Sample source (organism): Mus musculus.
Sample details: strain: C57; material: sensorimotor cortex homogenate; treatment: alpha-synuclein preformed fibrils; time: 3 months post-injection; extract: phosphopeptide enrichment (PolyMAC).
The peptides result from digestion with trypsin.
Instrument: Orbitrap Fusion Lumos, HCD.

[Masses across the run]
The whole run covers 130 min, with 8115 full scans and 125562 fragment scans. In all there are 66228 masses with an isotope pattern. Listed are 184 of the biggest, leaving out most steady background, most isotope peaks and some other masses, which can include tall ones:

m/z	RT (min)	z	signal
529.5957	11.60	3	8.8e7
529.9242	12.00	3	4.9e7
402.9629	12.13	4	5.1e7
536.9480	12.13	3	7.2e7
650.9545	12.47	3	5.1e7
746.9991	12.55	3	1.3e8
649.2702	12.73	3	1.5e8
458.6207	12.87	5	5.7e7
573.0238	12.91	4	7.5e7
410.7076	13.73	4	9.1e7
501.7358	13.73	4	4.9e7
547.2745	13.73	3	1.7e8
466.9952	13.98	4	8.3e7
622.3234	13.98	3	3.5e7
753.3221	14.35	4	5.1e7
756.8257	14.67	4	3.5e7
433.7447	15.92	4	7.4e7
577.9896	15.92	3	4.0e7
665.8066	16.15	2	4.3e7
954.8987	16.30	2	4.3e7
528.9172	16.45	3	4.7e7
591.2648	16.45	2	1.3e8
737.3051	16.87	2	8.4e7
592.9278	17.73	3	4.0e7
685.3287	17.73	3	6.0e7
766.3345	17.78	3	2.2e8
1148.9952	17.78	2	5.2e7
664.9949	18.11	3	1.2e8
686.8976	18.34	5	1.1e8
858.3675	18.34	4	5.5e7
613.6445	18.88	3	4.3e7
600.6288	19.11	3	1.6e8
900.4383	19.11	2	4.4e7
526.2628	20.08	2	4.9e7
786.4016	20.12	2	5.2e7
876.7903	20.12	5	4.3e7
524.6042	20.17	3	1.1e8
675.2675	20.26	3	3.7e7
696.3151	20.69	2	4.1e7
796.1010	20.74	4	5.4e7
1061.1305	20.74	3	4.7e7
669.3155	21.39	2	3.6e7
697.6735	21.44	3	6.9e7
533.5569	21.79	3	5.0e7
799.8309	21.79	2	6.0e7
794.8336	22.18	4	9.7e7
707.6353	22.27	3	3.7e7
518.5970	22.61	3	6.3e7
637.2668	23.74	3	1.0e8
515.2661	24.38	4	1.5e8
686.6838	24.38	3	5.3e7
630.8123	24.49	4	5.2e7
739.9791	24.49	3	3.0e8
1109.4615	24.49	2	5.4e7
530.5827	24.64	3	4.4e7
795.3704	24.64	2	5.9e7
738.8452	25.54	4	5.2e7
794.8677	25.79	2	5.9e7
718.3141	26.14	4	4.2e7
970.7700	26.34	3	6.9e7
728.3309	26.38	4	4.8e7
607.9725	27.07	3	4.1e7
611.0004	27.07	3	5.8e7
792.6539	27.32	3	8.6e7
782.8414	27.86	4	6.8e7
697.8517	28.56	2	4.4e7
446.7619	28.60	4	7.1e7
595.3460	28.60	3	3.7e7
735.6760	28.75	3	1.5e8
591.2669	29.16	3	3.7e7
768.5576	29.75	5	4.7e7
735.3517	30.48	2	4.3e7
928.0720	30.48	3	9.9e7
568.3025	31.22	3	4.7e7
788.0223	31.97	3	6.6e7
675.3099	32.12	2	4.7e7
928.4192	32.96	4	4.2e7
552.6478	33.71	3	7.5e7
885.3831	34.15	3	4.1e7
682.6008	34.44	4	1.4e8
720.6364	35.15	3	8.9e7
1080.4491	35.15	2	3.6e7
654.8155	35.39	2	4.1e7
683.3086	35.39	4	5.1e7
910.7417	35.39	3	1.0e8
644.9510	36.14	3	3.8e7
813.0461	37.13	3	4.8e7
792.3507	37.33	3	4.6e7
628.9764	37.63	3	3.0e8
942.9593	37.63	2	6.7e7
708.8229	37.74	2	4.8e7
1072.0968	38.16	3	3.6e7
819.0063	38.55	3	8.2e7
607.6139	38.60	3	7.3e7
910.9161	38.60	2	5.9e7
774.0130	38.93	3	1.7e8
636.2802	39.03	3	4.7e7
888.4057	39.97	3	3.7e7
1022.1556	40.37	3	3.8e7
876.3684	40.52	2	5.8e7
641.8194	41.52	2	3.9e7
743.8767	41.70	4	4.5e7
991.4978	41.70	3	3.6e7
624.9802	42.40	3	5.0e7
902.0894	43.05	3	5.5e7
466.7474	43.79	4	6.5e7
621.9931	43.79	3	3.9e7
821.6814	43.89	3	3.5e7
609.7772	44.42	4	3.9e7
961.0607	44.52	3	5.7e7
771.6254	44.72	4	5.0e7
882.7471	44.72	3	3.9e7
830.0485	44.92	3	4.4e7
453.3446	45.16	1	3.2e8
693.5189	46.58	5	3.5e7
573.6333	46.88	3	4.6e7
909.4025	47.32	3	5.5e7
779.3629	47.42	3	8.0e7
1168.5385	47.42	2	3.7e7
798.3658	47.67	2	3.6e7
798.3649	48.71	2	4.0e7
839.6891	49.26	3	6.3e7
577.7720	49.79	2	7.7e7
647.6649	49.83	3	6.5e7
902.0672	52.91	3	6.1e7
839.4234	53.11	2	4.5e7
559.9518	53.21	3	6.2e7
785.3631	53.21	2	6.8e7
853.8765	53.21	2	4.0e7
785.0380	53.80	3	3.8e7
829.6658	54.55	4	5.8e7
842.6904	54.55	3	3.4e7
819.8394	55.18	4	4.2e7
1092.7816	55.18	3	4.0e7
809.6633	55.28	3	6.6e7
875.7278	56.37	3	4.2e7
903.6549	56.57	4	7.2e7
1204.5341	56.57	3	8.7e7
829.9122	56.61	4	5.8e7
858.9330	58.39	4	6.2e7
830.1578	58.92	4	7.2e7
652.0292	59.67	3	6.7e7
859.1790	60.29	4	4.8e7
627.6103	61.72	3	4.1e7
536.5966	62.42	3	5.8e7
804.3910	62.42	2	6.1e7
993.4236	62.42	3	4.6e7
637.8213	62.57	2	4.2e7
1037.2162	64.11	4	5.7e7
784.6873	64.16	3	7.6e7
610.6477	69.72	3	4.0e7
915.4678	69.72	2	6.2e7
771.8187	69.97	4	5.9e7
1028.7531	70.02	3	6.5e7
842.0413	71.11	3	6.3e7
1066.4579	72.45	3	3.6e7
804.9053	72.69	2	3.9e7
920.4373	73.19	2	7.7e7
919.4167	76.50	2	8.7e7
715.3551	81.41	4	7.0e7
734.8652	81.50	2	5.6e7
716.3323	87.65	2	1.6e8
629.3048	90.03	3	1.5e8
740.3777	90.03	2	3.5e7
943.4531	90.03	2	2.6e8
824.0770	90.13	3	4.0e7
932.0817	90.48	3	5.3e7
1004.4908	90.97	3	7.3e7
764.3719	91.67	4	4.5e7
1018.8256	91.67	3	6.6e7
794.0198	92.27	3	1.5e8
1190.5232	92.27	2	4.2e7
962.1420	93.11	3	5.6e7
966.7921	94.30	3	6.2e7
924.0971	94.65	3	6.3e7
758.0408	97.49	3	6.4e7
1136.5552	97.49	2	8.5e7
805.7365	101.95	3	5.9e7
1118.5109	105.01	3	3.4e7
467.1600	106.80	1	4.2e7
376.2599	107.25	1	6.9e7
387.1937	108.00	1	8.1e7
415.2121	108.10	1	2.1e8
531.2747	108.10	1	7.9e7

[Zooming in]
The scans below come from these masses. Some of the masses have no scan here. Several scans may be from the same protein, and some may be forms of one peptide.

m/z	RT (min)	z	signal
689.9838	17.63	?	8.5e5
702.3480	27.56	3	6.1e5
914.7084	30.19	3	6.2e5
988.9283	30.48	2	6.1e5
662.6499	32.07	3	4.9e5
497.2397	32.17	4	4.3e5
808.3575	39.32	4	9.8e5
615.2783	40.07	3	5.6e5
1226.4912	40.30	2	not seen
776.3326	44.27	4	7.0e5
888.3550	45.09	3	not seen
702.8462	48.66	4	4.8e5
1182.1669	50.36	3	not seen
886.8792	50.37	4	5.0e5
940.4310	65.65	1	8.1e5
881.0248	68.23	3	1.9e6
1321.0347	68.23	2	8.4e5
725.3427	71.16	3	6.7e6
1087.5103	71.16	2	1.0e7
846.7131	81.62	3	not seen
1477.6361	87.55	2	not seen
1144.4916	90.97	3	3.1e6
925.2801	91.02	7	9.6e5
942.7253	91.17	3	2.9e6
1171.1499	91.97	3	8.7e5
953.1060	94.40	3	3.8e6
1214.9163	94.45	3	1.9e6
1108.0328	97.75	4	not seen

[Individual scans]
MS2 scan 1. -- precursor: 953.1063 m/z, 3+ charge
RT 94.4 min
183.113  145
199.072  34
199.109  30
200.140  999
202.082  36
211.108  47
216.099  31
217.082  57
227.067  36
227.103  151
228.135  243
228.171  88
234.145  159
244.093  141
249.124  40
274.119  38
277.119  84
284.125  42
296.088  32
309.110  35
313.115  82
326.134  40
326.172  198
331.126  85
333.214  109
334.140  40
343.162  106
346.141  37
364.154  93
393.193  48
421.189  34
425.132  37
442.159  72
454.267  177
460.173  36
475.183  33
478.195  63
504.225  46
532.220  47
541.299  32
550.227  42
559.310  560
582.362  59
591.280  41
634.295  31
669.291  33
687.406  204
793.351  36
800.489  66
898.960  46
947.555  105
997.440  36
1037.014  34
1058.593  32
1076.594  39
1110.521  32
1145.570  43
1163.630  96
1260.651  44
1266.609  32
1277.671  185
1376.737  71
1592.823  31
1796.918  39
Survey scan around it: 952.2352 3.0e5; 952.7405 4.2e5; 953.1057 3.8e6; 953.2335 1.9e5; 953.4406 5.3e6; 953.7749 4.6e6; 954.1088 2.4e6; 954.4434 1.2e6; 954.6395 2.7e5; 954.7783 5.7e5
Match: NIDQSEFEGFS(+79.97)FVNSEFLKPEVKS
Match confidence: 95%
Protein: Isoform Beta-II of Protein kinase C beta type (Prkcb, P68404-2)
Ion assignments:
234.145: y2+
333.214: y3+
559.310: y5+
687.406: y6+
800.489: y7+
947.555: y8+
1076.594: y9+
1163.630: y10+
1277.671: y11+
1376.737: y12+
228.135: b2+
343.162: b3+
541.299: y5-H2O+
1058.593: y9-H2O+
1260.651: y11-NH3+
1592.823: y14-H3PO4+
1796.918: y16-H3PO4+
898.960: y16-H3PO4++
1037.014: y18-H3PO4++
1266.609: y22-H3PO4++
211.108: b2-NH3+
326.134: b3-NH3+
669.291: b6-H2O+
200.140: a2+
199.072: internal-SE-H2O
199.109: internal-PE-CO
202.082: internal-NS
216.099: internal-QS
217.082: internal-SE
227.103: internal-PE
228.171: internal-VK
244.093: internal-DQ
249.124: internal-EF-CO
277.119: internal-EF
313.115: internal-DQS-H2O
326.172: internal-PEV
331.126: internal-DQS
334.140: internal-FEG
346.141: internal-SEF-H2O
364.154: internal-SEF
454.267: internal-KPEV
478.195: internal-NSEF

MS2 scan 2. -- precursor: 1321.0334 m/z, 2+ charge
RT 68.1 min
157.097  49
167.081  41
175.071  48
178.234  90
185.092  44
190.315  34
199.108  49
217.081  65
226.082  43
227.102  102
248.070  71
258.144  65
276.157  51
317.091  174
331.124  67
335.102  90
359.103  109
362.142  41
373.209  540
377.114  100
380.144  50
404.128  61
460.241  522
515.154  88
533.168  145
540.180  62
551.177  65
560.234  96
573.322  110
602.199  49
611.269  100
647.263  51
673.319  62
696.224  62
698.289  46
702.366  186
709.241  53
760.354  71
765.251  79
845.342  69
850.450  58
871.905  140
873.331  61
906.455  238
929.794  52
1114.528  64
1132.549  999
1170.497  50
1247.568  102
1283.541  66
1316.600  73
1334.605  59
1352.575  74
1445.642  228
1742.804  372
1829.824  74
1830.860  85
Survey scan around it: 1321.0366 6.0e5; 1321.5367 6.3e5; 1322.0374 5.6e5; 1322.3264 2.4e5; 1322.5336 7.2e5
Match: SSC(+57.02)SEYSPSIES(+79.97)DPEGFEISPEK
Match confidence: 95%
Protein: Protein piccolo (Pclo, Q9QYX7)
Ion assignments:
276.157: y2+
373.209: y3+
460.241: y4+
573.322: y5+
702.366: y6+
906.455: y8+
1132.549: y10+
1247.568: y11+
175.071: b2+
335.102: b3+
551.177: b5+
258.144: y2-H2O+
1316.600: y12-H3PO4+
1445.642: y13-H3PO4+
1742.804: y16-H3PO4+
871.905: y16-H3PO4++
1829.824: y17-H3PO4+
317.091: b3-H2O+
404.128: b4-H2O+
533.168: b5-H2O+
696.224: b6-H2O+
157.097: internal-SP-CO
167.081: internal-SP-H2O
185.092: internal-SP
199.108: internal-PE-CO
217.081: internal-SE
227.102: internal-PE
248.070: internal-SC(+57.02)
359.103: internal-C(+57.02)SE-H2O
377.114: internal-C(+57.02)SE
380.144: internal-SEY
540.180: internal-C(+57.02)SEY
560.234: internal-PEGFE
673.319: internal-PEGFEI
709.241: internal-PSIES(+79.97)D

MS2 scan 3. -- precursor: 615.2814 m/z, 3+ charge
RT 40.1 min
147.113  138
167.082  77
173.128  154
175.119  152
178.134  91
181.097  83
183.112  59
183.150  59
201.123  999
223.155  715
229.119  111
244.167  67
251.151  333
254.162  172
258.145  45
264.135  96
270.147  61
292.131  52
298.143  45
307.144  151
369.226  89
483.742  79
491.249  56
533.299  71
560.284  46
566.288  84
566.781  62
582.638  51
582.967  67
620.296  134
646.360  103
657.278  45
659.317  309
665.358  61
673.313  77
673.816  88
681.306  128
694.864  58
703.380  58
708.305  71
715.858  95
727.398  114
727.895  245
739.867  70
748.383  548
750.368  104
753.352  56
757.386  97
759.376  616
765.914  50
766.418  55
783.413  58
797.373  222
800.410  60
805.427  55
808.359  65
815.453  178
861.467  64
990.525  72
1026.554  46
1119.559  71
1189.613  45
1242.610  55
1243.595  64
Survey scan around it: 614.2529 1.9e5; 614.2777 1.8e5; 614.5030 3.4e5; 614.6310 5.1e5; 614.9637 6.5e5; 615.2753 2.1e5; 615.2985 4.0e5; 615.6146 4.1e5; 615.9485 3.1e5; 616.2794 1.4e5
Match: DISIS(+79.97)EEEIKESQEK
Match confidence: 99%
Protein: Protein piccolo (Pclo, Q9QYX7)
Ion assignments:
147.113: y1+
491.249: y4+
620.296: y5+
748.383: y6+
861.467: y7+
990.525: y8+
1119.559: y9+
560.284: y9++
708.305: y11++
808.359: y13++
229.119: b2+
258.145: y2-H2O+
659.317: y11-H3PO4++
715.858: y12-H3PO4++
759.376: y13-H3PO4++
298.143: b3-H2O+
201.123: a2+

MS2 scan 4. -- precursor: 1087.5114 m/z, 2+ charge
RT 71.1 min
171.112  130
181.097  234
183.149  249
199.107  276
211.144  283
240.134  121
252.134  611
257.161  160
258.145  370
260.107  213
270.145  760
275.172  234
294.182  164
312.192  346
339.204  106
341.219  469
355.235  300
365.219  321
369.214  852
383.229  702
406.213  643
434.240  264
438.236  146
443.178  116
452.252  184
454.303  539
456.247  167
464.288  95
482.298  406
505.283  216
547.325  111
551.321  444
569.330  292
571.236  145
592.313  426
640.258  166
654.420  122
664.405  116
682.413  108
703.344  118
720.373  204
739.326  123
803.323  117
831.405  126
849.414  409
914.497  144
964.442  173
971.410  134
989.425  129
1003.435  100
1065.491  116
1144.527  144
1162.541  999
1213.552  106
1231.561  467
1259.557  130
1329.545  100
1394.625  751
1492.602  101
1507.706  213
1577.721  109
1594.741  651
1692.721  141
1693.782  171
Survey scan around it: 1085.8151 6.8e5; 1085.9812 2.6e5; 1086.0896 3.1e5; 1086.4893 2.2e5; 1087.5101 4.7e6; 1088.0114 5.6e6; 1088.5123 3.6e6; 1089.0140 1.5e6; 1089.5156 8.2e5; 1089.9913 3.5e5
Match: LPTAVSLYS(+79.97)PTDEQSVMQK
Match confidence: 99%
Protein: Protein piccolo (Pclo, Q9QYX7)
Ion assignments:
275.172: y2+
406.213: y3+
505.283: y4+
592.313: y5+
720.373: y6+
849.414: y7+
964.442: y8+
1065.491: y9+
1162.541: y10+
1329.545: y11+
1492.602: y12+
1692.721: y14+
211.144: b2+
312.192: b3+
383.229: b4+
482.298: b5+
569.330: b6+
682.413: b7+
257.161: y2-H2O+
258.145: y2-NH3+
703.344: y6-NH3+
831.405: y7-H2O+
1144.527: y10-H2O+
1231.561: y11-H3PO4+
1394.625: y12-H3PO4+
1507.706: y13-H3PO4+
1594.741: y14-H3PO4+
294.182: b3-H2O+
365.219: b4-H2O+
464.288: b5-H2O+
551.321: b6-H2O+
664.405: b7-H2O+
914.497: b9-H3PO4+
183.149: a2+
355.235: a4+
454.303: a5+
654.420: a7+
171.112: internal-AV
181.097: internal-PT-H2O
199.107: internal-PT
252.134: internal-PTA-H2O
260.107: internal-MQ
270.145: internal-PTA
369.214: internal-PTAV
443.178: internal-PTDE
456.247: internal-PTAVS
571.236: internal-PTDEQ

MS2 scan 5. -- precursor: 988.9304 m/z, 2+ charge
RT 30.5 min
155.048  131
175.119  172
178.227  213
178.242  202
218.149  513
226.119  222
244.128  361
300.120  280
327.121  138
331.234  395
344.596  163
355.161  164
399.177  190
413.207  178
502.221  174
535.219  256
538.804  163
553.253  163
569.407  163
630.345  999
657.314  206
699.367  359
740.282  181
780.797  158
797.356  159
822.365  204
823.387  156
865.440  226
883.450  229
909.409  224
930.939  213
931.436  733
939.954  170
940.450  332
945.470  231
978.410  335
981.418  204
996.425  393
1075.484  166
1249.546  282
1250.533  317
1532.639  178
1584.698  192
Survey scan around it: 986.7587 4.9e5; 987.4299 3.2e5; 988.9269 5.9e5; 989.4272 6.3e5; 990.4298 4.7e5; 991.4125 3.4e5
Match: KDSFSQESSPSS(+79.97)PSDLAK
Match confidence: 85%
Other possibilities: KDSFSQESSPS(+79.97)SPSDLAK - 5%
Localization is not certain.
Protein: Protein piccolo (Pclo, Q9QYX7)
Ion assignments, assuming the first:
218.149: y2+
331.234: y3+
630.345: y6+
797.356: y7+
981.418: y9+
244.128: b2+
822.365: b7+
909.409: b8+
996.425: b9+
699.367: y7-H3PO4+
883.450: y9-H3PO4+
226.119: b2-H2O+
978.410: b9-H2O+
1075.484: b10-H2O+
1249.546: b12-H3PO4+
939.954: precursor-H3PO4++
300.120: internal-PSD
940.450: precursor-H3PO4++ iso1

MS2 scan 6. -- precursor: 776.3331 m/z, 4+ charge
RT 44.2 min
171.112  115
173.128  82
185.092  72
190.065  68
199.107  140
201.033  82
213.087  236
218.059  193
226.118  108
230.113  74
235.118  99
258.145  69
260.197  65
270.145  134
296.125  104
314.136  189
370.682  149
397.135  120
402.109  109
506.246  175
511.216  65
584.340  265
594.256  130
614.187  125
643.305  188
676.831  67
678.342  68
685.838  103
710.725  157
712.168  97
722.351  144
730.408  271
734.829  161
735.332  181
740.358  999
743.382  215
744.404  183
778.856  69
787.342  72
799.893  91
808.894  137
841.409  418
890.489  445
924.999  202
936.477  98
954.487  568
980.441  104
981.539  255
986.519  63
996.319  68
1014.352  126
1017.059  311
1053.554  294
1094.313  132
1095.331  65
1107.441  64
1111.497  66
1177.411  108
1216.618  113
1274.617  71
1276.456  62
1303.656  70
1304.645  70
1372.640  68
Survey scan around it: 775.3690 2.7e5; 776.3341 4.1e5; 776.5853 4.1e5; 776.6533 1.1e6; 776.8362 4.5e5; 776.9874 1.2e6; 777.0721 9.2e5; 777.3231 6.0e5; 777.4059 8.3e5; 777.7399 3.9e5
Match: GGSLGC(+57.02)QTETDPDTQSPPYMGATS(+79.97)PPKDK
Match confidence: 45%
Other possibilities: GGSLGC(+57.02)QTETDPDTQSPPYMGAT(+79.97)SPPKDK - 10%; none of these - 45%
Localization is not certain.
Protein: Protein piccolo (Pclo, Q9QYX7), if the peptide is right
Ion assignments, assuming the first:
584.340: y5+
980.441: y9+
1111.497: y10+
734.829: y13++
685.838: y13-H3PO4++
735.332: y13++ iso1

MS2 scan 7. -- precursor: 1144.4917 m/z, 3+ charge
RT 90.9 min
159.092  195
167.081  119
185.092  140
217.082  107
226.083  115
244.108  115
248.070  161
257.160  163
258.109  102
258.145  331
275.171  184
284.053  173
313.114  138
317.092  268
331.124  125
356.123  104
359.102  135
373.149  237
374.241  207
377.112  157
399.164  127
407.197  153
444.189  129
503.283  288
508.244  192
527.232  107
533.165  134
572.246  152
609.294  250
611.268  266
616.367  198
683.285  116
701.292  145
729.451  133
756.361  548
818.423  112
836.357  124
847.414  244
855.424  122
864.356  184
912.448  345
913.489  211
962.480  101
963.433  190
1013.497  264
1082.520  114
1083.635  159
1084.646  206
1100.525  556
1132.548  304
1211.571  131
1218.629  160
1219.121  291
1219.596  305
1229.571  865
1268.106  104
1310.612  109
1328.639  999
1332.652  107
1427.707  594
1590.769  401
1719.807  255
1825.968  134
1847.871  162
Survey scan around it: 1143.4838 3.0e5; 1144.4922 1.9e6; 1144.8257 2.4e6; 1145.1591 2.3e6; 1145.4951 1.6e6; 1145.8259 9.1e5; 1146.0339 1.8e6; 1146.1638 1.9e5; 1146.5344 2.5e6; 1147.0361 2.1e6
Match: SSC(+57.02)SEYSPSIES(+79.97)DPEGFEIS(+79.97)PEKIIEVQK
Match confidence: 30%
Other possibilities: SSC(+57.02)SEYS(+79.97)PS(+79.97)IESDPEGFEISPEKIIEVQK - 20%; S(+79.97)SC(+57.02)SEYS(+79.97)PSIESDPEGFEISPEKIIEVQK - 10%; SSC(+57.02)SEYS(+79.97)PSIESDPEGFEIS(+79.97)PEKIIEVQK - 10%; none of these - 30%
Localization is not certain.
Protein: Protein piccolo (Pclo, Q9QYX7), if the peptide is right
Ion assignments, assuming the first:
275.171: y2+
374.241: y3+
503.283: y4+
616.367: y5+
729.451: y6+
1083.635: y9+
257.160: y2-H2O+
258.145: y2-NH3+
317.092: b3-H2O+
533.165: b5-H2O+
1084.646: y9+ iso1

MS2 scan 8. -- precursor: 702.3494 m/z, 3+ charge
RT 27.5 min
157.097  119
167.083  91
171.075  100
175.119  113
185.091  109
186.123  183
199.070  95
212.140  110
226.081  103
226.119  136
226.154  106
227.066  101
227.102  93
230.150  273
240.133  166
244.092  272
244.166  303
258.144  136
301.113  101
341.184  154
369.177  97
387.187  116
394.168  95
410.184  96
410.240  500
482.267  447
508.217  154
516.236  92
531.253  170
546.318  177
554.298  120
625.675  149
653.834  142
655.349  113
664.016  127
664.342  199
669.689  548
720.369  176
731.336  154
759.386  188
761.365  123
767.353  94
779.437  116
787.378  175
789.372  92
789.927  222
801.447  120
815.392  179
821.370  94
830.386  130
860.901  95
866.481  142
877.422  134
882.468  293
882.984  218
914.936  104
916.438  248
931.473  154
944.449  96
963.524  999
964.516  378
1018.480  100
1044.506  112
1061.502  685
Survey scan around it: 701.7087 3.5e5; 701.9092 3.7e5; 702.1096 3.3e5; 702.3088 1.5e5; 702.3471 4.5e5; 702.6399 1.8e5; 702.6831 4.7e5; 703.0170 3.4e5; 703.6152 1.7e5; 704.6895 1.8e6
Match: DQGKSEGITKPSLQQPS(+79.97)PK
Match confidence: 99%
Protein: Protein piccolo (Pclo, Q9QYX7)
Ion assignments:
244.166: y2+
508.217: y4+
877.422: y7+
1061.502: y9+
531.253: y9++
931.473: y17++
244.092: b2+
301.113: b3+
516.236: b5+
815.392: b8+
916.438: b9+
226.154: y2-H2O+
157.097: y3-H3PO4++
410.240: y4-H3PO4+
779.437: y7-H3PO4+
866.481: y8-H3PO4+
963.524: y9-H3PO4+
482.267: y9-H3PO4++
546.318: y10-H3PO4++
789.927: y15-H3PO4++
226.081: b2-H2O+
227.066: b2-NH3+
669.689: precursor-H3PO4+++
167.083: internal-PS-H2O
185.091: internal-PS
186.123: internal-GK
212.140: internal-TK-H2O
226.119: internal-QP
230.150: internal-TK
387.187: internal-SEGI

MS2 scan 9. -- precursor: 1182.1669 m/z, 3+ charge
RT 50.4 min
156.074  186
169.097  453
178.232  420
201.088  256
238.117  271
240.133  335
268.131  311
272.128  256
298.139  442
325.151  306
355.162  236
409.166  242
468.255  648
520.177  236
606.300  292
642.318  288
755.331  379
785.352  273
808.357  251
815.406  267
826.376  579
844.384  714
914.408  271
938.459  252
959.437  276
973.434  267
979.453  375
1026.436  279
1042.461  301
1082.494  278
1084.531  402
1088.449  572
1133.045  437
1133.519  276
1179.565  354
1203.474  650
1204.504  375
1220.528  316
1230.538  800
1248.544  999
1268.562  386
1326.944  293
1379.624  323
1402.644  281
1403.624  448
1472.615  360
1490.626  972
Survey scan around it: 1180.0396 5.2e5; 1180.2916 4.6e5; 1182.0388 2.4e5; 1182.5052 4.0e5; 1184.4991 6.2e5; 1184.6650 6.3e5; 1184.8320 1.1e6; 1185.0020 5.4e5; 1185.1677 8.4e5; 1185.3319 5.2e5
Match: GEGSSSLHASSFTPGTS(+79.97)PTSVSSLDEDSDSSPSHK
Match confidence: 45%
Other possibilities: GEGSSSLHASSFTPGTSPTS(+79.97)VSSLDEDSDSSPSHK - 15%; GEGSSSLHASSFTPGTSPT(+79.97)SVSSLDEDSDSSPSHK - 10%; GEGSSSLHASSFTPGT(+79.97)SPTSVSSLDEDSDSSPSHK - 10%; none of these - 20%
Localization is not certain.
Protein: Protein piccolo (Pclo, Q9QYX7), if the peptide is right
Ion assignments, assuming the first:
468.255: y4+
642.318: y6+
844.384: y8+
1088.449: y10+
1203.474: y11+
1490.626: y14+
755.331: b8+
826.376: b9+
1248.544: b13+
1402.644: b15+
1472.615: y14-H2O+
808.357: b9-H2O+
1230.538: b13-H2O+
520.177: internal-PGTS(+79.97)P

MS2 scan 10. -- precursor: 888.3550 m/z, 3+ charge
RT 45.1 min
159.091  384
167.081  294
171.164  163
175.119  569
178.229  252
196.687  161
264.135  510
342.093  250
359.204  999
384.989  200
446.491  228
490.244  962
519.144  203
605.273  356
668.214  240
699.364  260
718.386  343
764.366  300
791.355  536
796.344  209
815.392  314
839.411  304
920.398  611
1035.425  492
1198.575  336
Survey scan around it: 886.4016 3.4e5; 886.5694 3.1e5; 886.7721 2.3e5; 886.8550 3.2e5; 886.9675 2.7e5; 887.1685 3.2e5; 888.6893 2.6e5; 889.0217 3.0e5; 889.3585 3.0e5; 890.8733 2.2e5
Match: KS(+79.97)VDTSVQTDDEDQDEWDMPSR
Match confidence: 35%
Other possibilities: KSVDTS(+79.97)VQTDDEDQDEWDMPSR - 25%; KSVDT(+79.97)SVQTDDEDQDEWDMPSR - 20%; KSVDTSVQT(+79.97)DDEDQDEWDMPSR - 5%
Localization is not certain.
Protein: Protein piccolo (Pclo, Q9QYX7)
Ion assignments, assuming the first:
175.119: y1+
359.204: y3+
490.244: y4+
605.273: y5+
791.355: y6+
920.398: y7+
1035.425: y8+
699.364: b7-H3PO4+
159.091: imm(W)

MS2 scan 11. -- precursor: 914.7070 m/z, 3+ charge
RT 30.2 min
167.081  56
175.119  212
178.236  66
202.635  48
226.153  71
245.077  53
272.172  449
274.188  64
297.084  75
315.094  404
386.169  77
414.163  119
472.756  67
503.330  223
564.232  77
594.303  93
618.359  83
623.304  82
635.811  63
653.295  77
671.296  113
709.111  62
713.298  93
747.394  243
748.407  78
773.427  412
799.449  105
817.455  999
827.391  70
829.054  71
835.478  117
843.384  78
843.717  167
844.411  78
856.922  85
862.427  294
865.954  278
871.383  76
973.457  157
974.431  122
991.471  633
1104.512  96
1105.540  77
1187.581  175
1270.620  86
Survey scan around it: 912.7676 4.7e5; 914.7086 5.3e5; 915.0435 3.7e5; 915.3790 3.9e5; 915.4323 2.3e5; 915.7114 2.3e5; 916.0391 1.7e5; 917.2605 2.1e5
Match: no confident match

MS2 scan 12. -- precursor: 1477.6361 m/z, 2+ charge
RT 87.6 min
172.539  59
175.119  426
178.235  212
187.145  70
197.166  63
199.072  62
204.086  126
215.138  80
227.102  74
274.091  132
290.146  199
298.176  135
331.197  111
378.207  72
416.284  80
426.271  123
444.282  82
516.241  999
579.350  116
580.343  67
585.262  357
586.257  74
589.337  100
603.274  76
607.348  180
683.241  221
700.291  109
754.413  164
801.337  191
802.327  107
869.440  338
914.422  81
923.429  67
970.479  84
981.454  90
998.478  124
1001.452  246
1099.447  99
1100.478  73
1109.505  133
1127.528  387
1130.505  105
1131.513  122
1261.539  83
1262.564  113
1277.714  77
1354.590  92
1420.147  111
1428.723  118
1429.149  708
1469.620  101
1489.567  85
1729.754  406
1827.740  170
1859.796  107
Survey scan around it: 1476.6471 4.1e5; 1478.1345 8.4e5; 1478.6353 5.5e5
Match: KTTLYFDEEPELEMESLTDS(+79.97)PEDR
Match confidence: 98%
Protein: Protein piccolo (Pclo, Q9QYX7)
Ion assignments:
175.119: y1+
290.146: y2+
516.241: y4+
683.241: y5+
1827.740: y15+
331.197: b3+
444.282: b4+
607.348: b5+
754.413: b6+
869.440: b7+
998.478: b8+
1127.528: b9+
585.262: y5-H3PO4+
700.291: y6-H3PO4+
914.422: y8-H3PO4+
1001.452: y9-H3PO4+
1130.505: y10-H3PO4+
1261.539: y11-H3PO4+
1729.754: y15-H3PO4+
426.271: b4-H2O+
589.337: b5-H2O+
981.454: b8-NH3+
1109.505: b9-H2O+
416.284: a4+
579.350: a5+
187.145: internal-TL-CO
215.138: internal-TL
227.102: internal-EP
1131.513: y10-H3PO4+ iso1

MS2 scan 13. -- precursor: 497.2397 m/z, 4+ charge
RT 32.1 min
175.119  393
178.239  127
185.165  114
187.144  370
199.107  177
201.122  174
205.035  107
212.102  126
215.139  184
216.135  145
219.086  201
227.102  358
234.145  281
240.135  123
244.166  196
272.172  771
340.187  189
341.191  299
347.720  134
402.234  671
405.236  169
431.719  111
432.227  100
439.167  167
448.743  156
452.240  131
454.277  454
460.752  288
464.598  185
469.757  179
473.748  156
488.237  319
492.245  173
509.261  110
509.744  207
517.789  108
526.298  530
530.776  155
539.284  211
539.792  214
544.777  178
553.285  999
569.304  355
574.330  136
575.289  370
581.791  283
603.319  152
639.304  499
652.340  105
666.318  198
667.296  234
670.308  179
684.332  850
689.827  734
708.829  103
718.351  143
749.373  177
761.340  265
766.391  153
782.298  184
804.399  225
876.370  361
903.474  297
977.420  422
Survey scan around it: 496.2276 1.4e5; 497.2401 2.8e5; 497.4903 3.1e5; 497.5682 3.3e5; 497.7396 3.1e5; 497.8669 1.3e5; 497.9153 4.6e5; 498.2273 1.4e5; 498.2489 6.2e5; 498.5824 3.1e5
Match: KEHKENPELVDDLS(+79.97)PR
Match confidence: 99%
Protein: Protein piccolo (Pclo, Q9QYX7)
Ion assignments:
175.119: y1+
272.172: y2+
439.167: y3+
782.298: y6+
652.340: b5+
766.391: b6+
432.227: b7++
553.285: b9++
341.191: y3-H3PO4+
454.277: y4-H3PO4+
569.304: y5-H3PO4+
684.332: y6-H3PO4+
977.420: y8-NH3+
448.743: y8-H3PO4++
240.135: b2-H2O+
488.237: b8-NH3++
544.777: b9-NH3++
708.829: b12-H2O++
340.187: internal-PEL

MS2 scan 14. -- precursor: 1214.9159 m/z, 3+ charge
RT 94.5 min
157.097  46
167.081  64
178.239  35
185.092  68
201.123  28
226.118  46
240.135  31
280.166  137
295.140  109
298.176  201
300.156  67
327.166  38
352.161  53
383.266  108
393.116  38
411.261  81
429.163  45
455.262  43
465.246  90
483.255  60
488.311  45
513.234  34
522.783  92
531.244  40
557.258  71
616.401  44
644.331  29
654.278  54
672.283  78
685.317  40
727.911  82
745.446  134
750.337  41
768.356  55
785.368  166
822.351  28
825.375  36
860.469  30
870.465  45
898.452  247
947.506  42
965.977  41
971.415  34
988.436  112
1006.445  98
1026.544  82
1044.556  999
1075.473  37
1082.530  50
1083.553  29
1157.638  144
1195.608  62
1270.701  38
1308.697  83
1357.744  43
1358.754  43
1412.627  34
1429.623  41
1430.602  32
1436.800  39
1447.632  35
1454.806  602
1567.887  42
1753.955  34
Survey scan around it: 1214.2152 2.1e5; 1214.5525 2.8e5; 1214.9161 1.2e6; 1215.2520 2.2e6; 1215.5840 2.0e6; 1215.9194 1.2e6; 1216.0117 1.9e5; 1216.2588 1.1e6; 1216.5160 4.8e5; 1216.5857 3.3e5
Match: SPQGLSDTGYSSDGISGS(+79.97)LGEIPSLIPSDEKDLLK
Match confidence: 25%
Other possibilities: SPQGLSDTGYSSDGIS(+79.97)GSLGEIPSLIPSDEKDLLK - 20%; SPQGLSDTGYSS(+79.97)DGISGSLGEIPSLIPSDEKDLLK - 20%; S(+79.97)PQGLSDTGYSSDGISGSLGEIPSLIPSDEKDLLK - 10%; none of these - 25%
Localization is not certain.
Protein: Protein piccolo (Pclo, Q9QYX7), if the peptide is right
Ion assignments, assuming the first:
488.311: y4+
616.401: y5+
745.446: y6+
860.469: y7+
947.506: y8+
1044.556: y9+
522.783: y9++
1157.638: y10+
1357.744: y12+
1454.806: y13+
727.911: y13++
1567.887: y14+
1753.955: y16+
185.092: b2+
483.255: b5+
685.317: b7+
1006.445: b10+
1026.544: y9-H2O+
1436.800: y13-H2O+
167.081: b2-H2O+
295.140: b3-H2O+
352.161: b4-H2O+
465.246: b5-H2O+
768.356: b8-H2O+
825.375: b9-H2O+
988.436: b10-H2O+
1075.473: b11-H2O+
1447.632: b15-H2O+
157.097: a2+
455.262: a5+
201.123: internal-LS
226.118: internal-PQ
280.166: internal-IPS-H2O
298.176: internal-IPS
300.156: internal-LGE
411.261: internal-IPSL
429.163: internal-PSDE
557.258: internal-PSDEK
672.283: internal-PSDEKD
1358.754: y12+ iso1

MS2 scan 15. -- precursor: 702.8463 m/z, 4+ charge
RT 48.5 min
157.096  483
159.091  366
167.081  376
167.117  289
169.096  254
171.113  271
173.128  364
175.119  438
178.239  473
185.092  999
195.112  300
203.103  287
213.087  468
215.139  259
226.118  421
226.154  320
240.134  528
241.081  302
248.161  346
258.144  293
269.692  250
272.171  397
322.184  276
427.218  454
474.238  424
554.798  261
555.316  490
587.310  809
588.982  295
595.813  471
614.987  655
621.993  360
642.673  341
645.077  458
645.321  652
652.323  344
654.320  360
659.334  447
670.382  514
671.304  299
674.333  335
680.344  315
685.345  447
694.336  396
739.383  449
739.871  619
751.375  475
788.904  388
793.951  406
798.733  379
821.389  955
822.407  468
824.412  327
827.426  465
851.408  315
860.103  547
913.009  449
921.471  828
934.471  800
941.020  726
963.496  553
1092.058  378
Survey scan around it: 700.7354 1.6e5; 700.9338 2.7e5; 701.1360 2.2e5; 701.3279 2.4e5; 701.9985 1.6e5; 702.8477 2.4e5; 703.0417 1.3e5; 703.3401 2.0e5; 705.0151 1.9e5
Match: ET(+79.97)PSIEKTPPAVATDQKLEESEVTK selected as M+1
Match confidence: 70%
Other possibilities: ETPSIEKT(+79.97)PPAVATDQKLEESEVTK selected as M+1 - 15%; ETPS(+79.97)IEKTPPAVATDQKLEESEVTK selected as M+1 - 5%
Localization is not certain.
Protein: Protein piccolo (Pclo, Q9QYX7)
Ion assignments, assuming the first:
248.161: y2+
821.389: y7+
934.471: y8+
595.813: y10++
739.383: y13++
788.904: y14++
824.412: y15++
921.471: y17++
674.333: y6-H2O+
587.310: y10-NH3++
963.496: y18-NH3++
1092.058: y20-NH3++
213.087: b2-H3PO4+
427.218: internal-PSIE
555.316: internal-PSIEK

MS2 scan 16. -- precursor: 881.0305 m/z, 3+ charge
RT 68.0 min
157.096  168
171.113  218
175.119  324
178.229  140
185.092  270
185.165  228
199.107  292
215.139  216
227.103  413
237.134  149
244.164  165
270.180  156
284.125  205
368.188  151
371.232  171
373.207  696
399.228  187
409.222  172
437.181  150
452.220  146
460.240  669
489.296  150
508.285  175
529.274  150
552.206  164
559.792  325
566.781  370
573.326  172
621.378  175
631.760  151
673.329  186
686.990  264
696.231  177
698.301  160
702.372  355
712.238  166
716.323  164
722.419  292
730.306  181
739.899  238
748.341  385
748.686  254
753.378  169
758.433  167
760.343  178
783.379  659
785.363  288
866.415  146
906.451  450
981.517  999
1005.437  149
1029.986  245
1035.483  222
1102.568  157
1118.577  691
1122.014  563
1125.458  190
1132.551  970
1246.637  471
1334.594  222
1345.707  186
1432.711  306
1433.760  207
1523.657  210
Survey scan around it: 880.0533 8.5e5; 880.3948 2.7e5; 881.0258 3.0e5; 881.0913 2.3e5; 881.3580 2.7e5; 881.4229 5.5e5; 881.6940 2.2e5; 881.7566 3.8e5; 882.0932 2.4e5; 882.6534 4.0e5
Match: S(+79.97)SC(+57.02)SEYSPSIESDPEGFEISPEK
Match confidence: 30%
Other possibilities: SSC(+57.02)S(+79.97)EYSPSIESDPEGFEISPEK - 20%; SSC(+57.02)SEYS(+79.97)PSIESDPEGFEISPEK - 15%; SS(+79.97)C(+57.02)SEYSPSIESDPEGFEISPEK - 15%; none of these - 20%
Localization is not certain.
Protein: Protein piccolo (Pclo, Q9QYX7), if the peptide is right
Ion assignments, assuming the first:
373.207: y3+
460.240: y4+
573.326: y5+
702.372: y6+
906.451: y8+
1035.483: y9+
1132.551: y10+
566.781: y10++
1334.594: y12+
696.231: b6-H3PO4+
284.125: internal-PEG
Another precursor seems to contribute: LGVEPSHDDC(+57.02)VSVQHVC(+57.02)TIVSFR (3+), giving b2+ 171.113, y1+ 175.119, b3+ 270.180, y3+ 409.222, y4+ 508.285, y6+ 722.419, y8+ 981.517, y9+ 1118.577, y10+ 1246.637, y11+ 1345.707

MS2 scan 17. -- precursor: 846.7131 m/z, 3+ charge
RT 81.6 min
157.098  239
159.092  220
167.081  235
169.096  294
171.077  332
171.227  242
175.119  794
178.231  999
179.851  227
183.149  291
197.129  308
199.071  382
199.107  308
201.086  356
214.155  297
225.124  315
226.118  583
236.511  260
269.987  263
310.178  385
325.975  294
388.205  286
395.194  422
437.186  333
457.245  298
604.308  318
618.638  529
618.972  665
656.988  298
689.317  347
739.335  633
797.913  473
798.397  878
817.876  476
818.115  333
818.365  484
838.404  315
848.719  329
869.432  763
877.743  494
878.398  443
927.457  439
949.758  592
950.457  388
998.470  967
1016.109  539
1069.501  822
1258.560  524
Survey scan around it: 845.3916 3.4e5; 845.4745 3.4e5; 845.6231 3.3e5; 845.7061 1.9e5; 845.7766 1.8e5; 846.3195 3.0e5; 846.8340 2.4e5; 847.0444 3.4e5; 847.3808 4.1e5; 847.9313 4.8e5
Match: GIGGMKPSMSDT(+79.97)NLAEAGHFFYK
Match confidence: 35%
Other possibilities: GIGGMKPS(+79.97)MSDTNLAEAGHFFYK - 30%; GIGGMKPSMS(+79.97)DTNLAEAGHFFYK - 25%
Localization is not certain.
Protein: Protein piccolo (Pclo, Q9QYX7)
Ion assignments, assuming the first:
310.178: y2+
457.245: y3+
604.308: y4+
798.397: y6+
869.432: y7+
998.470: y8+
1069.501: y9+
739.335: y12++
1258.560: b13-H3PO4+

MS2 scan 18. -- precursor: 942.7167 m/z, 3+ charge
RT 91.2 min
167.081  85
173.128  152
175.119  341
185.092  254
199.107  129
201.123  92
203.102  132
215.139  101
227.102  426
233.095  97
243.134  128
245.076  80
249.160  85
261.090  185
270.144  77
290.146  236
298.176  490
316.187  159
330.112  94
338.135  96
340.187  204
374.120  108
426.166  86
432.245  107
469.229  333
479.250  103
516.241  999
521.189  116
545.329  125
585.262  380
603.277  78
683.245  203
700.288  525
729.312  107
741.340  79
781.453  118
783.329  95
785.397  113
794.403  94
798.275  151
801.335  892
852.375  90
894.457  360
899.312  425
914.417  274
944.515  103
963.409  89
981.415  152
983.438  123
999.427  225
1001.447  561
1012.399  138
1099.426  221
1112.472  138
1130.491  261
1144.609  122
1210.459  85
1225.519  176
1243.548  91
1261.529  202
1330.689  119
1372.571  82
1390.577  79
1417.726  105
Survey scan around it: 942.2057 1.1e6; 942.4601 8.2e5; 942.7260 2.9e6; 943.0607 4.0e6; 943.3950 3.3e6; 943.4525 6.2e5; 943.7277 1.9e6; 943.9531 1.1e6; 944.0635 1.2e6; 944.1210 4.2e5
Compared with scan 12, the neutral mass is about 128.13 Da lighter. Recurring here: that scan's y1+, y2+, y4+ and y5+.
Match: TTLYFDEEPELEMESLTDS(+79.97)PEDR
Match confidence: 90%
Protein: Protein piccolo (Pclo, Q9QYX7)
Ion assignments:
175.119: y1+
290.146: y2+
516.241: y4+
683.245: y5+
798.275: y6+
899.312: y7+
1012.399: y8+
1099.426: y9+
203.102: b2+
316.187: b3+
479.250: b4+
741.340: b6+
999.427: b8+
1225.519: b10+
585.262: y5-H3PO4+
700.288: y6-H3PO4+
914.417: y8-H3PO4+
1001.447: y9-H3PO4+
1130.491: y10-H3PO4+
1210.459: y10-H2O+
1261.529: y11-H3PO4+
1390.577: y12-H3PO4+
185.092: b2-H2O+
298.176: b3-H2O+
852.375: b7-H2O+
981.415: b8-H2O+
173.128: internal-SL-CO
199.107: internal-EP-CO
201.123: internal-SL
215.139: internal-TL
227.102: internal-EP
233.095: internal-EM-CO
243.134: internal-EL
245.076: internal-DE
261.090: internal-EM
340.187: internal-PEL
374.120: internal-DEE
426.166: internal-YFD
469.229: internal-EPEL
521.189: internal-FDEE
729.312: internal-PELEME

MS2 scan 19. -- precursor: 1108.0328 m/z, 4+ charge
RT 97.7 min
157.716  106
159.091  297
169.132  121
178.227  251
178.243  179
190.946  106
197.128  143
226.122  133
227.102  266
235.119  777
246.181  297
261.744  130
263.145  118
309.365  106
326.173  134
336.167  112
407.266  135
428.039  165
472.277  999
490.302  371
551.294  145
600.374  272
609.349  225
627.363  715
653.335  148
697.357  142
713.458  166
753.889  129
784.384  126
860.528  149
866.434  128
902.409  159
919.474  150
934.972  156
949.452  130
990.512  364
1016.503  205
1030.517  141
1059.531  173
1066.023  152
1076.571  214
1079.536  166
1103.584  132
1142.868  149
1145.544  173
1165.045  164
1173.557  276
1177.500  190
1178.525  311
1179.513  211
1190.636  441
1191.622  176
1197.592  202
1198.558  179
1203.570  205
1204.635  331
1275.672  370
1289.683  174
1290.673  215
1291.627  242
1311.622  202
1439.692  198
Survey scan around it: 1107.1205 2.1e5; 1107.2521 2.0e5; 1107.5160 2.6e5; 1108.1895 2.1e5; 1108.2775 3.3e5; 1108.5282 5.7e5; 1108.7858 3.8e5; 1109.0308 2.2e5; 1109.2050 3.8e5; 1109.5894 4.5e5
Match: HPPVLT(+79.97)PPDQEVIRNIDQSEFEGFS(+79.97)FVNSEFLKPEVK
Match confidence: 75%
Other possibilities: HPPVLT(+79.97)PPDQEVIRNIDQS(+79.97)EFEGFSFVNSEFLKPEVK - 10%; HPPVLT(+79.97)PPDQEVIRNIDQSEFEGFSFVNS(+79.97)EFLKPEVK - 5%
Localization is not certain.
Protein: Isoform Beta-II of Protein kinase C beta type (Prkcb, P68404-2)
Ion assignments, assuming the first:
246.181: y2+
472.277: y4+
600.374: y5+
713.458: y6+
860.528: y7+
1190.636: y10+
235.119: b2+
1173.557: b20++
1311.622: b22++
627.363: b6-H3PO4+
934.972: b16-H2O++
1165.045: b20-NH3++
326.173: internal-PEV
407.266: internal-PPVL

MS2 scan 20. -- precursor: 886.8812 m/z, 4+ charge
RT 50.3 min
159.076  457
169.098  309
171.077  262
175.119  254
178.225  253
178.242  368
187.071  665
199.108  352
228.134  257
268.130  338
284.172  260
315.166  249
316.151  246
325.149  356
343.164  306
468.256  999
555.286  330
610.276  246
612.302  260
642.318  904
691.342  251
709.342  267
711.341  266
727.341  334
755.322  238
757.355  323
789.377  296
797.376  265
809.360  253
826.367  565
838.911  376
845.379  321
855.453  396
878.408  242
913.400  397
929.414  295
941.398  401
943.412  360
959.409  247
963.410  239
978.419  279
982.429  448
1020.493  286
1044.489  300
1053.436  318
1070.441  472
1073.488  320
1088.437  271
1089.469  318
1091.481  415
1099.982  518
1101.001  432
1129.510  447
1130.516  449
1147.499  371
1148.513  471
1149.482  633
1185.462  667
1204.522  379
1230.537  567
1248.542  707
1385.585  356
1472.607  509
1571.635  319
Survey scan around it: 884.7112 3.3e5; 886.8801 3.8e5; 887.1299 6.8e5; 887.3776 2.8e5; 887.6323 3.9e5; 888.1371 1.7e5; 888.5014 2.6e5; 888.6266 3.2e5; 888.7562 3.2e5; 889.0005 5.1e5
Match: GEGSSSLHASSFTPGTSPTSVSSLDEDS(+79.97)DSSPSHK
Match confidence: 60%
Other possibilities: GEGSSSLHASSFTPGTS(+79.97)PTSVSSLDEDSDSSPSHK - 10%; GEGSSSLHASSFTPGTSPTSVSS(+79.97)LDEDSDSSPSHK - 10%; none of these - 20%
Localization is not certain.
Protein: Protein piccolo (Pclo, Q9QYX7), if the peptide is right
Ion assignments, assuming the first:
284.172: y2+
468.256: y4+
555.286: y5+
642.318: y6+
187.071: b2+
755.322: b8+
826.367: b9+
913.400: b10+
1147.499: b12+
1248.542: b13+
941.398: y9-H3PO4+
1070.441: y10-H3PO4+
1185.462: y11-H3PO4+
1385.585: y13-H3PO4+
1472.607: y14-H3PO4+
1099.982: y22-H3PO4++
982.429: b11-H2O+
1230.537: b13-H2O+
929.414: b20-H2O++
159.076: a2+
199.108: internal-TP
316.151: internal-SLD

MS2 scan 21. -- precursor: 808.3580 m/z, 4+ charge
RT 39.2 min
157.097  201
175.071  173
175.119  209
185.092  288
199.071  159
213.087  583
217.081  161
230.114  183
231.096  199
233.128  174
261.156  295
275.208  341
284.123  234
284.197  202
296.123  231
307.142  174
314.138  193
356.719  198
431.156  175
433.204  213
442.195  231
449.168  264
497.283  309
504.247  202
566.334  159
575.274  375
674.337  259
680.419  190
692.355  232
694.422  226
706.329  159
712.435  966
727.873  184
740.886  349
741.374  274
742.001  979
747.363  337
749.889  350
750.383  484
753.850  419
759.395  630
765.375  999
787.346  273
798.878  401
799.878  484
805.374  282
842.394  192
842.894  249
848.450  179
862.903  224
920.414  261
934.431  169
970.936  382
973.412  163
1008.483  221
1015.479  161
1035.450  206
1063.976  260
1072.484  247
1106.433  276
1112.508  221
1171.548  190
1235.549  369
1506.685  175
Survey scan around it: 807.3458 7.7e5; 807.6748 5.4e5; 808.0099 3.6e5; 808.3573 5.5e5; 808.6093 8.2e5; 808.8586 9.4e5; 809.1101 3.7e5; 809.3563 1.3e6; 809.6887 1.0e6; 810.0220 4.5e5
Match: GGSLGC(+57.02)QTETDPDTQSPPY(+79.97)MGATSPPKDKK
Match confidence: 45%
Other possibilities: GGSLGC(+57.02)QTETDPDTQSPPYMGATS(+79.97)PPKDKK - 10%; none of these - 45%
Localization is not certain.
Protein: Protein piccolo (Pclo, Q9QYX7), if the peptide is right
Ion assignments, assuming the first:
275.208: y2+
712.435: y6+
356.719: y6++
798.878: y14++
842.394: y15++
1235.549: y22++
1106.433: b11+
694.422: y6-H2O+
973.412: b10-H2O+
842.894: y15++ iso1
Another precursor seems to contribute: DSPGETDAFGNSEGKEMVAAGDNK (3+), giving y2+ 261.156, y4+ 433.204, y6+ 575.274, y9+ 934.431, y15+ 1506.685

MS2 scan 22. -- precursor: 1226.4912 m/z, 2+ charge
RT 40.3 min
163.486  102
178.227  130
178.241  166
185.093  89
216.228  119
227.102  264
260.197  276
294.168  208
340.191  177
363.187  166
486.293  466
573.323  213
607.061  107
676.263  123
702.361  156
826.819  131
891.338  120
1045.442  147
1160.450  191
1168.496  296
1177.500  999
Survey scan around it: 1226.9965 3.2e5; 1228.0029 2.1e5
Match: RHS(+79.97)WHDEDDETFDESPELK
Match confidence: 90%
Protein: Protein piccolo (Pclo, Q9QYX7)
Ion assignments:
260.197: y2+
486.293: y4+
573.323: y5+
702.361: y6+
294.168: b2+
363.187: b3-H3PO4+
1045.442: b8-H3PO4+
1160.450: b9-H3PO4+
826.819: b13-H3PO4++
891.338: b14-H3PO4++
1177.500: precursor-H3PO4++
185.093: internal-SP
227.102: internal-PE

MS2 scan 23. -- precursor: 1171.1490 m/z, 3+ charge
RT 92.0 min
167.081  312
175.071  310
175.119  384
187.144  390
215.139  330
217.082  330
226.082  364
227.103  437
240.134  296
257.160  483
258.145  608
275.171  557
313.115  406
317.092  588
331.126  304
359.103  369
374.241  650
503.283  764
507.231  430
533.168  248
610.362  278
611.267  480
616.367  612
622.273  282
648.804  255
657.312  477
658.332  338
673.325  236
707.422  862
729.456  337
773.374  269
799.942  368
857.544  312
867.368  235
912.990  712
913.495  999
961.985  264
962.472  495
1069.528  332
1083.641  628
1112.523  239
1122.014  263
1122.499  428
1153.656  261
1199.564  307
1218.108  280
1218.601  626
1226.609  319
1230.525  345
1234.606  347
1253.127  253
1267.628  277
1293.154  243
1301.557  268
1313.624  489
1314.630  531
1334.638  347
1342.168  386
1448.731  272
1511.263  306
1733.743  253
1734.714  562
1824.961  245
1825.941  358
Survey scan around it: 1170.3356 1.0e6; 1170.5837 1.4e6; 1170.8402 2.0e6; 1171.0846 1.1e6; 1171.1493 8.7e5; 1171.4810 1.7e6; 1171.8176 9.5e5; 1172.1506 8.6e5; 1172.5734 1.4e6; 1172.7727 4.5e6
Match: SSC(+57.02)SEYS(+79.97)PS(+79.97)IESDPEGFEIS(+79.97)PEKIIEVQK
Match confidence: 40%
Other possibilities: SSC(+57.02)SEY(+79.97)S(+79.97)PSIESDPEGFEIS(+79.97)PEKIIEVQK - 15%; SSC(+57.02)S(+79.97)EYS(+79.97)PSIESDPEGFEIS(+79.97)PEKIIEVQK - 10%; SSC(+57.02)S(+79.97)EYSPS(+79.97)IESDPEGFEIS(+79.97)PEKIIEVQK - 5%; none of these - 30%
Localization is not certain.
Protein: Protein piccolo (Pclo, Q9QYX7), if the peptide is right
Ion assignments, assuming the first:
275.171: y2+
374.241: y3+
503.283: y4+
616.367: y5+
729.456: y6+
857.544: y7+
1083.641: y9+
961.985: y16++
175.071: b2+
257.160: y2-H2O+
258.145: y2-NH3+
799.942: y14-H3PO4++
1824.961: y16-H3PO4+
912.990: y16-H3PO4++
317.092: b3-H2O+
533.168: b5-H2O+
913.495: y16-H3PO4++ iso1

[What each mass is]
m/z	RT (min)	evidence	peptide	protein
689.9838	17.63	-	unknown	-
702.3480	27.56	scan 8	DQGKSEGITKPSLQQPS(+79.97)PK	Pclo
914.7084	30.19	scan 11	unknown	-
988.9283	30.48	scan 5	KDSFSQESSPSS(+79.97)PSDLAK (site uncertain)	Pclo
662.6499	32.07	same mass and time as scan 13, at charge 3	KEHKENPELVDDLS(+79.97)PR	Pclo
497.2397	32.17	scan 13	KEHKENPELVDDLS(+79.97)PR	Pclo
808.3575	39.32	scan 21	GGSLGC(+57.02)QTETDPDTQSPPY(+79.97)MGATSPPKDKK (only a guess)	Pclo, if the peptide is right
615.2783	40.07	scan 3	DISIS(+79.97)EEEIKESQEK	Pclo
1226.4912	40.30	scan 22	RHS(+79.97)WHDEDDETFDESPELK	Pclo
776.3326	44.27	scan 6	GGSLGC(+57.02)QTETDPDTQSPPYMGATS(+79.97)PPKDK (only a guess)	Pclo, if the peptide is right
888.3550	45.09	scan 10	KS(+79.97)VDTSVQTDDEDQDEWDMPSR (site uncertain)	Pclo
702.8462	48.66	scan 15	ET(+79.97)PSIEKTPPAVATDQKLEESEVTK selected as M+1 (site uncertain)	Pclo
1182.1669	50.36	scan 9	GEGSSSLHASSFTPGTS(+79.97)PTSVSSLDEDSDSSPSHK (only a guess)	Pclo, if the peptide is right
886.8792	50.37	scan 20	GEGSSSLHASSFTPGTSPTSVSSLDEDS(+79.97)DSSPSHK (uncertain)	Pclo, if the peptide is right
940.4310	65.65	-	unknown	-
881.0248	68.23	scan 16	S(+79.97)SC(+57.02)SEYSPSIESDPEGFEISPEK (only a guess)	Pclo, if the peptide is right
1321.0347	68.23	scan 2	SSC(+57.02)SEYSPSIES(+79.97)DPEGFEISPEK	Pclo
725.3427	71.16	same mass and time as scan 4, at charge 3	LPTAVSLYS(+79.97)PTDEQSVMQK	Pclo
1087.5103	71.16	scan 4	LPTAVSLYS(+79.97)PTDEQSVMQK	Pclo
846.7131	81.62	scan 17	GIGGMKPSMSDT(+79.97)NLAEAGHFFYK (site uncertain)	Pclo
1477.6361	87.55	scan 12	KTTLYFDEEPELEMESLTDS(+79.97)PEDR	Pclo
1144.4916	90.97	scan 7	SSC(+57.02)SEYSPSIES(+79.97)DPEGFEIS(+79.97)PEKIIEVQK (only a guess)	Pclo, if the peptide is right
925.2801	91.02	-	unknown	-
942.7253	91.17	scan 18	TTLYFDEEPELEMESLTDS(+79.97)PEDR	Pclo
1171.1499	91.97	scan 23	SSC(+57.02)SEYS(+79.97)PS(+79.97)IESDPEGFEIS(+79.97)PEKIIEVQK (only a guess)	Pclo, if the peptide is right
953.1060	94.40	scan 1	NIDQSEFEGFS(+79.97)FVNSEFLKPEVKS	Prkcb
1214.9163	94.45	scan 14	SPQGLSDTGYSSDGISGS(+79.97)LGEIPSLIPSDEKDLLK (only a guess)	Pclo, if the peptide is right
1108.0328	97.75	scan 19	HPPVLT(+79.97)PPDQEVIRNIDQSEFEGFS(+79.97)FVNSEFLKPEVK (site uncertain)	Prkcb

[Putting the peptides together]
- Scans 1 and 19: 2 peptides of Isoform Beta-II of Protein kinase C beta type (Prkcb, P68404-2). These scans cover residues 636-673 of its 673 residues.
- Scans 2, 3, 4, 5, 8, 10, 12, 13, 15, 17, 18 and 22: 12 peptides of Protein piccolo (Pclo, Q9QYX7). These scans cover residues 196-214, 1113-1137, 1330-1347, 1396-1410, 1426-1441, 1561-1579, 1623-1646, 1789-1811, 1821-1839, 2915-2937 and 3395-3416 of its 5068 residues. Scans 6, 7, 9, 14, 16, 20, 21 and 23 may belong here too.